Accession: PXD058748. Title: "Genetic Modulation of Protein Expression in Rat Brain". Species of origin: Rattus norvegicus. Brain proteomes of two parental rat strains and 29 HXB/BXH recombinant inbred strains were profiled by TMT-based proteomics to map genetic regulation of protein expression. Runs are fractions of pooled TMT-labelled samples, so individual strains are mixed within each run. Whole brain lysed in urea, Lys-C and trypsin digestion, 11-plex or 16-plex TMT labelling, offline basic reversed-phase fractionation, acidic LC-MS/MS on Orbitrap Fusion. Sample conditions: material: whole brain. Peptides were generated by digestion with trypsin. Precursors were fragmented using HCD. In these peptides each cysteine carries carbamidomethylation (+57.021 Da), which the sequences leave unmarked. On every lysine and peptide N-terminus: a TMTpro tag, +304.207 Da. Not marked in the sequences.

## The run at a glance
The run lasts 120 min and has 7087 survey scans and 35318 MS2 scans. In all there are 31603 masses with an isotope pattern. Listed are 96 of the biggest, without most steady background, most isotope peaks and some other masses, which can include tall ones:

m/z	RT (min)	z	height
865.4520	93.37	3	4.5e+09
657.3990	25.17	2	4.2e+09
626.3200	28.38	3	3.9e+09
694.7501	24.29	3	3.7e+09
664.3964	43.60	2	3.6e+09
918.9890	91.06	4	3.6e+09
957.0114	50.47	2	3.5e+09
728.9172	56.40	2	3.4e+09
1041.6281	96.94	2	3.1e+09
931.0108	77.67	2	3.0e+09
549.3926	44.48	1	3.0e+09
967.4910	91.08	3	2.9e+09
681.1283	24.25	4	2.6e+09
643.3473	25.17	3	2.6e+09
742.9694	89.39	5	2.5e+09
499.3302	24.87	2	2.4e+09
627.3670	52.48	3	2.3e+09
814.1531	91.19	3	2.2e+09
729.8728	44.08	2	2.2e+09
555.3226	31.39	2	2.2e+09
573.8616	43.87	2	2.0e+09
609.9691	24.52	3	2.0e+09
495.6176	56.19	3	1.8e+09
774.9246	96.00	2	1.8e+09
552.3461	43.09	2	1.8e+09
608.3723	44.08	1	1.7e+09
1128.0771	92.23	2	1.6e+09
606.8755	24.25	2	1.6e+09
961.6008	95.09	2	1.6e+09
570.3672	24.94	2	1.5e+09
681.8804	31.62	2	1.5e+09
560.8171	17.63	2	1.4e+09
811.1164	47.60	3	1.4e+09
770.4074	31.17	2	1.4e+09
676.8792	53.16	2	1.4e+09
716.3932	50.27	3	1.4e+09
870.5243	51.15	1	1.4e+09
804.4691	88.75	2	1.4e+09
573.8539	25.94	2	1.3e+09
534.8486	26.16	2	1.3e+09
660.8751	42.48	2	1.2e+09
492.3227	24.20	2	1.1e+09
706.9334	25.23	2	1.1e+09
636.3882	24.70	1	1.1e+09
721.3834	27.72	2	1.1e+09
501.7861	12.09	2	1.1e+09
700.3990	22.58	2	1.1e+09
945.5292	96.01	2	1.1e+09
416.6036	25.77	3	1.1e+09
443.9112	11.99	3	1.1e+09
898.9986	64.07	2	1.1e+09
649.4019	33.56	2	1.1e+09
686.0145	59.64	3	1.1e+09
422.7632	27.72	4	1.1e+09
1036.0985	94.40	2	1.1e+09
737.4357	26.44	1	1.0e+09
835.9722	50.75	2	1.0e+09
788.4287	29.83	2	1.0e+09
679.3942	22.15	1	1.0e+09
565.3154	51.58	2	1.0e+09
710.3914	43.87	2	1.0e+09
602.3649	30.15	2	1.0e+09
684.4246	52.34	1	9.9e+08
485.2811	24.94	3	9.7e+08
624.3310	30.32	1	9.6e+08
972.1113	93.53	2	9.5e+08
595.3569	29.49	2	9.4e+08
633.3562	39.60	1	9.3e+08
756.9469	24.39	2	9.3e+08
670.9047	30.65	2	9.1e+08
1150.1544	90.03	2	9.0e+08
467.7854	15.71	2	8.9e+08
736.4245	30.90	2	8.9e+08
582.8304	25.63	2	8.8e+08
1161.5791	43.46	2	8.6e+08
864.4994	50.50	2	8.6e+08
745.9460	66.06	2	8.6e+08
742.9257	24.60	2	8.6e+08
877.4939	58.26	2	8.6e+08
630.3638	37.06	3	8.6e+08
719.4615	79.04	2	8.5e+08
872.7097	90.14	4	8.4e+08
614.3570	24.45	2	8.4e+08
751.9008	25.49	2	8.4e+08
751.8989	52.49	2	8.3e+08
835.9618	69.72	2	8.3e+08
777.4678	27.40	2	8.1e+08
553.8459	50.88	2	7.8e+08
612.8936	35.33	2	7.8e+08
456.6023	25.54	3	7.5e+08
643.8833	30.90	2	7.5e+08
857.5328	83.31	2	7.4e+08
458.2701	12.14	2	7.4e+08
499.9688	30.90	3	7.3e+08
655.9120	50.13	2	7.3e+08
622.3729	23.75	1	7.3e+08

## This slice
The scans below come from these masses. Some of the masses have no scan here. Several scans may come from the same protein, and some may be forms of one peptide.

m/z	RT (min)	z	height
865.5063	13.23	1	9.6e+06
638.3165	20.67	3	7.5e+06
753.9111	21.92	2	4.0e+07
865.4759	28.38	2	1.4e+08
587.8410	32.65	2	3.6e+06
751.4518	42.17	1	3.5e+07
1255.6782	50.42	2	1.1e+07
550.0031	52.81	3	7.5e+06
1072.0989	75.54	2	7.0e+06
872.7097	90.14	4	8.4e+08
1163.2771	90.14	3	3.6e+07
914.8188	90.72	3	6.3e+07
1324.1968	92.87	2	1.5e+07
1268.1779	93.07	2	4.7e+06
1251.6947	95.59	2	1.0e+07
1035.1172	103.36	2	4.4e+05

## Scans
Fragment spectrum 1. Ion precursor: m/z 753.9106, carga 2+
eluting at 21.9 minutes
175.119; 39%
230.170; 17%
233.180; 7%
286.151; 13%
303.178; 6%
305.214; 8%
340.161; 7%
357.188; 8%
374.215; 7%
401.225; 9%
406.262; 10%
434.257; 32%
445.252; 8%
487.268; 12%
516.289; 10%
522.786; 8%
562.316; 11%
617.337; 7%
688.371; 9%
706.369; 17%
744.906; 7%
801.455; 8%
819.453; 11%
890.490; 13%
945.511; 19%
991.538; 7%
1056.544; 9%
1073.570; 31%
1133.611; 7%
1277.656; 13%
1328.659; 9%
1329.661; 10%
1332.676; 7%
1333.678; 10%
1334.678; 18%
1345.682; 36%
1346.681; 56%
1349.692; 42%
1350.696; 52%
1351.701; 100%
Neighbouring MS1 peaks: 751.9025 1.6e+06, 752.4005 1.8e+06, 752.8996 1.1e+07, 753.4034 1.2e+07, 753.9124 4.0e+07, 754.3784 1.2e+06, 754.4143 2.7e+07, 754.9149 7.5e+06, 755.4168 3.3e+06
Assigned peaks: y(1) at 175.119; y(2) at 303.178; y(3) at 374.215; y(4) at 445.252; y(5) at 516.289; y(6) at 617.337; y(7) at 688.371; y(8) at 801.455; y(10) at 945.511; y(11) at 1073.570; b(1) at 434.257; b(2) at 562.316; b(4) at 706.369; b(5) at 819.453; b(6) at 890.490; b(7) at 991.538; b(9) at 1133.611; y(2)-NH3 at 286.151; y(3)-NH3 at 357.188; y(11)-NH3 at 1056.544; a(1) at 406.262; p-H2O²⁺ at 744.906; tag ion at 305.214
Ranking:
- EQGSLATAAAQR [99%]

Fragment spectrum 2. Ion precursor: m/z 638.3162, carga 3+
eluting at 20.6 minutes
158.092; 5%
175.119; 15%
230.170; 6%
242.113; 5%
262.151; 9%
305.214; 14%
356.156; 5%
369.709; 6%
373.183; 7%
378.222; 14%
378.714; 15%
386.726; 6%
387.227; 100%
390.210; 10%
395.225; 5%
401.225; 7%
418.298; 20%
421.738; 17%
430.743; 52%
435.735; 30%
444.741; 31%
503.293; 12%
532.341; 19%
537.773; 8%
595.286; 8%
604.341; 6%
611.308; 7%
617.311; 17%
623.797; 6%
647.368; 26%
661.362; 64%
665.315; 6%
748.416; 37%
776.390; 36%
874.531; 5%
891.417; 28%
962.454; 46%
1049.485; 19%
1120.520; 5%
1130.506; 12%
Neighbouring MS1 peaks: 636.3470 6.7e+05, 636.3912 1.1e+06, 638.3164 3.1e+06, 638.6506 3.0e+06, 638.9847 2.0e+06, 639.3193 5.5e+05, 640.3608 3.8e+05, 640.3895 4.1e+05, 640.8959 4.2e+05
Assigned peaks: y(1) at 175.119; y(2) at 262.151; y(3) at 390.210; y(4) at 503.293; y(5) at 604.341; y(6) at 661.362; b(1) at 418.298; b(2) at 532.341; b(3) at 647.368; b(4) at 748.416; y(1)-NH3 at 158.092; y(3)-NH3 at 373.183; tag ion at 305.214
Ranking:
- LNDTAGSECGTLQSR [99%]

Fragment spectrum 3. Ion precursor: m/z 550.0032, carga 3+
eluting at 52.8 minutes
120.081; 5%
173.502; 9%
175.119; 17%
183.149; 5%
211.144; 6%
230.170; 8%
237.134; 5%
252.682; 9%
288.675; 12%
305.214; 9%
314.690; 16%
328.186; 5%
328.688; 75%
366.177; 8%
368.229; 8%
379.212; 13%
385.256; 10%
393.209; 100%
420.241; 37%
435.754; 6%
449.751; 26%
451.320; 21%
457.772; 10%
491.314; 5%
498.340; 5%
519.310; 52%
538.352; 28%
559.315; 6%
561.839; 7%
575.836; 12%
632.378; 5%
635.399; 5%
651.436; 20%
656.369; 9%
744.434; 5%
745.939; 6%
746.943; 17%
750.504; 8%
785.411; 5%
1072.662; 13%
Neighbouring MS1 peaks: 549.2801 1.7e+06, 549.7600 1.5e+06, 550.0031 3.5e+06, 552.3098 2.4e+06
Assigned peaks: y(1) at 451.320; y(2) at 538.352; y(3) at 651.436; y(4) at 750.504; b(1) at 420.241; b(2) at 519.310; b(3) at 656.369; b(3)²⁺ at 328.688; b(4) at 785.411; b(4)²⁺ at 393.209; b(5)²⁺ at 449.751; a(2) at 491.314; VH internal at 237.134; VHE internal at 366.177; tag ion at 305.214
Ranking:
- DVHELVLSK [99%]

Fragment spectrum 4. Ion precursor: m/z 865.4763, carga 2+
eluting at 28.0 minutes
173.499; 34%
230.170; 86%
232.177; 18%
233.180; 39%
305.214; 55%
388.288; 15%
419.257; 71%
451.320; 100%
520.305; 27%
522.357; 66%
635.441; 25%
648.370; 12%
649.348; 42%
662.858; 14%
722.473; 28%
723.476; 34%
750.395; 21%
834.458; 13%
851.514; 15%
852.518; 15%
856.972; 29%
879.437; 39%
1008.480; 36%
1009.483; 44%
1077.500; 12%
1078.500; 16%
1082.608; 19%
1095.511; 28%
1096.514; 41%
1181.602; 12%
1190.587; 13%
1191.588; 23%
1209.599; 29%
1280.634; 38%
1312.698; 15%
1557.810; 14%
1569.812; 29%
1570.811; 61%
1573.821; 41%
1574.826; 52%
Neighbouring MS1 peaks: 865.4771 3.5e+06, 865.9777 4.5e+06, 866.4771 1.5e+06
Assigned peaks: y(1) at 451.320; y(2) at 522.357; y(3) at 635.441; y(4) at 722.473; y(5) at 851.514; b(1) at 419.257; b(2) at 520.305; b(3) at 649.348; b(4) at 750.395; b(5) at 879.437; b(6) at 1008.480; b(7) at 1095.511; b(7)-H2O at 1077.500; b(8)-H2O at 1190.587; tag ion at 305.214; y(5) M+1 at 852.518; b(6) M+1 at 1009.483; b(7)-H2O M+1 at 1078.500
Ranking:
- NTETEESLAK [99%]

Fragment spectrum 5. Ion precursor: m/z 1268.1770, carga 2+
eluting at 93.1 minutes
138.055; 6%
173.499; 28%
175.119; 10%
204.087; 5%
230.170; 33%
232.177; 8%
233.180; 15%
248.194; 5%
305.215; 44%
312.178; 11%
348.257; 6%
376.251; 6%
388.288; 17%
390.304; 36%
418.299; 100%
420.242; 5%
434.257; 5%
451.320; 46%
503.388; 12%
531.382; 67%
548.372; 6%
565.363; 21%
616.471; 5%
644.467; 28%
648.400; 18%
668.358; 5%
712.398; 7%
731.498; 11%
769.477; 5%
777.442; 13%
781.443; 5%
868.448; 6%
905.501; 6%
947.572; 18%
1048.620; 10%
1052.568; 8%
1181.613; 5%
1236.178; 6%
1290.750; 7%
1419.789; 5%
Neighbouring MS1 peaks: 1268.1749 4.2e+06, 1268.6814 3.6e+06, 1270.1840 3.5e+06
Assigned peaks: y(1) at 451.320; y(2) at 565.363; y(3) at 712.398; b(1) at 418.299; b(2) at 531.382; b(3) at 644.467; b(4) at 731.498; b(6) at 947.572; b(7) at 1048.620; b(9) at 1290.750; b(10) at 1419.789; y(3)-CH4SO at 648.400; y(4)-CH4SO at 777.442; y(5)-CH4SO at 905.501; y(6)-CH4SO at 1052.568; y(7)-CH4SO at 1181.613; a(1) at 390.304; a(2) at 503.388; a(3) at 616.471; p-CH4SO²⁺ at 1236.178; tag ion at 305.215
Ranking:
- LILSTDTLEEFQEM(+15.99)NK [99%]

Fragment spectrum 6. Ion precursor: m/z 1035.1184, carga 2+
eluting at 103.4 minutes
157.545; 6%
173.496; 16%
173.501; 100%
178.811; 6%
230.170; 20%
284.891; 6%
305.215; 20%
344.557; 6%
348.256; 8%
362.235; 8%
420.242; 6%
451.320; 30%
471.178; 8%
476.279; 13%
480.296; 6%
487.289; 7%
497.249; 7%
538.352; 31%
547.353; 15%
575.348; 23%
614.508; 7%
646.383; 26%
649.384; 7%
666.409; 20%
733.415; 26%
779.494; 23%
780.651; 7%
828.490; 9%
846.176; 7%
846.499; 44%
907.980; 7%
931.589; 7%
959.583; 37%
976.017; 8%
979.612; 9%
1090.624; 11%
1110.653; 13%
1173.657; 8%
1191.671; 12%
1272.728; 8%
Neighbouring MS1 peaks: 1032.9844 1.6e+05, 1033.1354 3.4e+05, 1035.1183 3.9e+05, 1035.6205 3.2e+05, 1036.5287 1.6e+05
Assigned peaks: y(1) at 451.320; y(2) at 538.352; y(3) at 666.409; y(4) at 779.494; y(6) at 979.612; y(7) at 1110.653; b(1) at 362.235; b(2) at 476.279; b(3) at 575.348; b(4) at 646.383; b(5) at 733.415; b(6) at 846.499; b(7) at 959.583; b(8) at 1090.624; b(9) at 1191.671; y(3)-NH3 at 649.384; b(6)-H2O at 828.490; b(9)-H2O at 1173.657; b(10)-H2O at 1272.728; a(3) at 547.353; a(7) at 931.589; tag ion at 305.215
Ranking:
- GNVASLIMTVLQSK [99%]

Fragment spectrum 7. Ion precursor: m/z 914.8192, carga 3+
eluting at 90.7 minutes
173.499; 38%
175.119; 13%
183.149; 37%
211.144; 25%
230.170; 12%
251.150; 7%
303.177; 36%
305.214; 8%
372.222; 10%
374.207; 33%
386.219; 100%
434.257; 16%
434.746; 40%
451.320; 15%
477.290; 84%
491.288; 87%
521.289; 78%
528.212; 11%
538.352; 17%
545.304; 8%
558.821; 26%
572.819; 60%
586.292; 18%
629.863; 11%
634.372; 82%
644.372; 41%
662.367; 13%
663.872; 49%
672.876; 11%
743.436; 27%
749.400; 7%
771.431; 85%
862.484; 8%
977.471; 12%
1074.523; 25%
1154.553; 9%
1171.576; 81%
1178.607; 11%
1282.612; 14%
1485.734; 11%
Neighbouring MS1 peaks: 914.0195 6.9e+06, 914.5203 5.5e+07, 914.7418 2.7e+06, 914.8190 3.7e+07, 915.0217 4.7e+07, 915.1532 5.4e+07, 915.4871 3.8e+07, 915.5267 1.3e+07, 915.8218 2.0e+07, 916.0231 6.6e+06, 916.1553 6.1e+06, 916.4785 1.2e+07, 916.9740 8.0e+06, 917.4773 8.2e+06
Assigned peaks: y(1) at 175.119; y(2) at 303.177; y(4) at 545.304; y(5) at 644.372; y(8) at 977.471; y(9) at 1074.523; y(10) at 1171.576; y(10)²⁺ at 586.292; y(13) at 1485.734; b(2) at 521.289; b(3) at 634.372; b(4) at 771.431; b(4)²⁺ at 386.219; b(5)²⁺ at 434.746; b(6)²⁺ at 491.288; b(7)²⁺ at 572.819; b(9)²⁺ at 672.876; y(10)-NH3 at 1154.553; y(11)-NH3 at 1282.612; b(9)-H2O²⁺ at 663.872; a(4) at 743.436; PI-CO internal at 183.149; PI internal at 211.144; LH internal at 251.150; PIY internal at 374.207; PPSMD internal at 528.212; tag ion at 305.214
Ranking:
- TDLHPIYISVQPPSMDVLEQR [99%]

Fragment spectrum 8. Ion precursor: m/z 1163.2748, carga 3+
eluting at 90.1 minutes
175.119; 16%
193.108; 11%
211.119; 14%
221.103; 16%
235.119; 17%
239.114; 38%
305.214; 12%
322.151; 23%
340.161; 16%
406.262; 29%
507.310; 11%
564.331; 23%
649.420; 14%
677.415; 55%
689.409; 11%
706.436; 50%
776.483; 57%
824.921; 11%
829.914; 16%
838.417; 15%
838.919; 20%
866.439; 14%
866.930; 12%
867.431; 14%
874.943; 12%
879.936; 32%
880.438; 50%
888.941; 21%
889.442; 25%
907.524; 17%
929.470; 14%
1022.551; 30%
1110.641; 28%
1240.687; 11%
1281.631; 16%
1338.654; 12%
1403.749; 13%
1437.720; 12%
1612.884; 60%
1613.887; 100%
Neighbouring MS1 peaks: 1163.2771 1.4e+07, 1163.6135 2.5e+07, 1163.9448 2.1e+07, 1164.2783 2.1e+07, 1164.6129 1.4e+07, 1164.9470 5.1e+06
Assigned peaks: y(1) at 175.119; y(6) at 706.436; y(10) at 1110.641; y(14) at 1612.884; b(1) at 406.262; b(2) at 507.310; b(3) at 564.331; b(4) at 677.415; b(5) at 776.483; b(6) at 907.524; b(7) at 1022.551; b(10) at 1281.631; b(11) at 1338.654; b(12) at 1437.720; b(14)²⁺ at 838.417; b(15)²⁺ at 888.941; y(6)-NH3 at 689.409; b(15)-H2O²⁺ at 879.936; b(16)-H2O²⁺ at 929.470; a(4) at 649.420; TH-CO internal at 211.119; TH-H2O internal at 221.103; PH internal at 235.119; TH internal at 239.114; THT-H2O internal at 322.151; THT internal at 340.161; tag ion at 305.214; b(14)²⁺ M+1 at 838.919; b(15)-H2O²⁺ M+1 at 880.438; b(15)²⁺ M+1 at 889.442; y(14) M+1 at 1613.887
Ranking:
- TTGIVMDSGDGVTHTVPIYEGYALPHAILR [99%]

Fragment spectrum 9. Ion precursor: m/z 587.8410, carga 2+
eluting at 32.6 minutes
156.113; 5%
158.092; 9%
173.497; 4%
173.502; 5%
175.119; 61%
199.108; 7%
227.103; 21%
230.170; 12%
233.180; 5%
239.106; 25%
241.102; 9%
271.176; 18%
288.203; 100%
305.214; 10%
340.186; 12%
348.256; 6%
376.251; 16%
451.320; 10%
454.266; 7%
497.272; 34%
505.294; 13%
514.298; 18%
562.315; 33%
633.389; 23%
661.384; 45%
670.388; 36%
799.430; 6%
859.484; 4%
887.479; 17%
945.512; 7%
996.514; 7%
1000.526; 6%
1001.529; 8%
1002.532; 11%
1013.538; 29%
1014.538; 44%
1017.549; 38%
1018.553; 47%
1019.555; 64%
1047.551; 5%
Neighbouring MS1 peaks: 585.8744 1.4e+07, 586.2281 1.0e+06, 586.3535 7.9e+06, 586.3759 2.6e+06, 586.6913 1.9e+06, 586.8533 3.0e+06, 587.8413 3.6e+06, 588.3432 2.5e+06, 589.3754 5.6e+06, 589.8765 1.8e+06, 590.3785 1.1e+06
Assigned peaks: y(1) at 175.119; y(2) at 288.203; y(4) at 514.298; y(6) at 670.388; y(7) at 799.430; b(1) at 376.251; b(2) at 505.294; b(3) at 562.315; b(4) at 661.384; b(6) at 887.479; y(1)-NH3 at 158.092; y(2)-NH3 at 271.176; y(4)-NH3 at 497.272; a(1) at 348.256; a(4) at 633.389; a(6) at 859.484; PE-CO internal at 199.108; PE internal at 227.103; PEL internal at 340.186; tag ion at 305.214
Ranking:
- AEGVPELR [99%]

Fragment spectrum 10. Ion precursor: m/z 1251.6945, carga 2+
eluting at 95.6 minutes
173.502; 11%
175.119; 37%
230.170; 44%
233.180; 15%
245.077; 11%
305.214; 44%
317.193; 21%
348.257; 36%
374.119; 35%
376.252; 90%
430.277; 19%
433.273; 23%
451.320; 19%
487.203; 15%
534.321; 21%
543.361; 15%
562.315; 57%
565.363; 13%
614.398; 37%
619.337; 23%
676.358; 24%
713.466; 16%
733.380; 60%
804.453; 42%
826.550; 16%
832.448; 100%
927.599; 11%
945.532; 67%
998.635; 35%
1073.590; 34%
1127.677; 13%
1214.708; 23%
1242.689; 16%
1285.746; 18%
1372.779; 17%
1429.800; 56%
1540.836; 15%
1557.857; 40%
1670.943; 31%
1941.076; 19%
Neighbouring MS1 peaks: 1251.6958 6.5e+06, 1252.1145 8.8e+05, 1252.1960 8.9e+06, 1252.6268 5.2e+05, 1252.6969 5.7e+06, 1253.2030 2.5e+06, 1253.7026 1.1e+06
Assigned peaks: y(1) at 175.119; y(3) at 317.193; y(4) at 430.277; y(5) at 543.361; y(6) at 614.398; y(7) at 713.466; y(8) at 826.550; y(9) at 927.599; y(10) at 998.635; y(11) at 1127.677; y(12) at 1214.708; y(13) at 1285.746; y(14) at 1372.779; y(15) at 1429.800; y(16) at 1557.857; y(17) at 1670.943; y(21) at 1941.076; b(1) at 376.252; b(2) at 433.273; b(3) at 562.315; b(4) at 619.337; b(5) at 676.358; b(6) at 733.380; b(7) at 832.448; b(8) at 945.532; b(9) at 1073.590; y(16)-NH3 at 1540.836; a(1) at 348.257; a(3) at 534.321; a(7) at 804.453; p-H2O²⁺ at 1242.689; tag ion at 305.214
Ranking:
- AGEGGGVIQGSASEATLVALLAAR [99%]

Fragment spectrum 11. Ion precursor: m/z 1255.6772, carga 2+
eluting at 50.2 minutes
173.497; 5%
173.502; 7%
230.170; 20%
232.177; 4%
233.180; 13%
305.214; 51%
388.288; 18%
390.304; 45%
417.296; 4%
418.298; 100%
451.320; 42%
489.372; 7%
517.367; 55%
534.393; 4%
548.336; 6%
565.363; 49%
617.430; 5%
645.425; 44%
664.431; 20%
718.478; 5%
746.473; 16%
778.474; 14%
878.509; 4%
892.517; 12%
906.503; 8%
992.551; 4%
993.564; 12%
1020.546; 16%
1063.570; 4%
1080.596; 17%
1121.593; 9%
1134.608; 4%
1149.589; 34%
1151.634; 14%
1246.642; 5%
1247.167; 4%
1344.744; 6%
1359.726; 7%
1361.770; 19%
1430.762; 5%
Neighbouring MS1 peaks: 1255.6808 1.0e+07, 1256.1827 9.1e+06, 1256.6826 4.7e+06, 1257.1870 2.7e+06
Assigned peaks: y(1) at 451.320; y(2) at 565.363; y(3) at 664.431; y(4) at 778.474; y(5) at 892.517; y(6) at 993.564; y(7) at 1080.596; y(8) at 1151.634; y(10) at 1361.770; b(1) at 418.298; b(2) at 517.367; b(3) at 645.425; b(4) at 746.473; b(5) at 906.503; b(6) at 1020.546; b(7) at 1149.589; b(8) at 1246.642; b(9) at 1359.726; b(10) at 1430.762; y(2)-NH3 at 548.336; y(7)-NH3 at 1063.570; y(8)-NH3 at 1134.608; y(10)-NH3 at 1344.744; a(1) at 390.304; a(2) at 489.372; a(3) at 617.430; a(4) at 718.478; a(5) at 878.509; a(6) at 992.551; a(7) at 1121.593; p-NH3²⁺ at 1247.167; tag ion at 305.214
Ranking:
- IVQTCNEPLASTNNVNK [99%]

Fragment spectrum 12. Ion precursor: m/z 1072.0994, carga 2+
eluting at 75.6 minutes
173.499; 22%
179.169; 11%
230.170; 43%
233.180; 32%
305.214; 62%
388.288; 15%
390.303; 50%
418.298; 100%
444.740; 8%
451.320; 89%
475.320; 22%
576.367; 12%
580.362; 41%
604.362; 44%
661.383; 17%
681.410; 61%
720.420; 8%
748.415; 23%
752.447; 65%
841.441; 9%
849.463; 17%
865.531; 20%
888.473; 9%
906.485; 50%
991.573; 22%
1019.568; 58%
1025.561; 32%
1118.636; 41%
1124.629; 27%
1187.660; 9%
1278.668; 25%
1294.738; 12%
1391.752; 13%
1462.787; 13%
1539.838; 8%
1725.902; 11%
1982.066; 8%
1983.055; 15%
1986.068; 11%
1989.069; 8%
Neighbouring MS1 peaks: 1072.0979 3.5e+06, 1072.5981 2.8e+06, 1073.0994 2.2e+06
Assigned peaks: y(1) at 451.320; y(2) at 580.362; y(3) at 681.410; y(4) at 752.447; y(5) at 865.531; y(6) at 1025.561; y(7) at 1124.629; y(9) at 1294.738; y(12) at 1539.838; y(14) at 1725.902; b(1) at 418.298; b(2) at 475.320; b(3) at 604.362; b(4) at 661.383; b(5) at 748.415; b(6) at 849.463; b(7) at 906.485; b(8) at 1019.568; b(9) at 1118.636; b(10) at 1278.668; b(11) at 1391.752; b(12) at 1462.787; b(7)-H2O at 888.473; a(1) at 390.303; a(3) at 576.367; a(5) at 720.420; a(8) at 991.573; tag ion at 305.214
Ranking:
- IGEGSTGIVCIATEK [99%]

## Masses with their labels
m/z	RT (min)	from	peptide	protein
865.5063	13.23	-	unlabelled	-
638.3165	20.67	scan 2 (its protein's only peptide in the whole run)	LNDTAGSECGTLQSR	Ranbp3l (rests on one peptide)
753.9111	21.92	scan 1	EQGSLATAAAQR	Hip1
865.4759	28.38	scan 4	NTETEESLAK	Guk1
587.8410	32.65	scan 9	AEGVPELR	Gprin1
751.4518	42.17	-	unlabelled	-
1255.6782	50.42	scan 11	IVQTCNEPLASTNNVNK	Plxna4
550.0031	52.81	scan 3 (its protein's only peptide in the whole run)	DVHELVLSK	Smchd1 (rests on one peptide)
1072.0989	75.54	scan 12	IGEGSTGIVCIATEK	Pak5
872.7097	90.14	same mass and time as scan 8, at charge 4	TTGIVMDSGDGVTHTVPIYEGYALPHAILR	Actg1 (or a close relative)
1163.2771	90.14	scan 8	TTGIVMDSGDGVTHTVPIYEGYALPHAILR	Actg1 (or a close relative)
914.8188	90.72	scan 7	TDLHPIYISVQPPSMDVLEQR	Guk1
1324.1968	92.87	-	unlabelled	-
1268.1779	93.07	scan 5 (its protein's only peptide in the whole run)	LILSTDTLEEFQEM(+15.99)NK	Uqcc2 (rests on one peptide)
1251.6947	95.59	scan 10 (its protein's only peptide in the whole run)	AGEGGGVIQGSASEATLVALLAAR	Ddc (rests on one peptide)
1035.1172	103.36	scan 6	GNVASLIMTVLQSK	Plxna4

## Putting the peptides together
- Scans 4 and 7: 2 peptides of Guanylate kinase (Guk1, A6HEY0). These scans cover residues 134-154 and 159-168 of its 219 residues.
- Scans 6 and 11: 2 peptides of Plexin-A4 (Plxna4, D3ZES7). These scans cover residues 99-115 and 1383-1396 of its 1893 residues.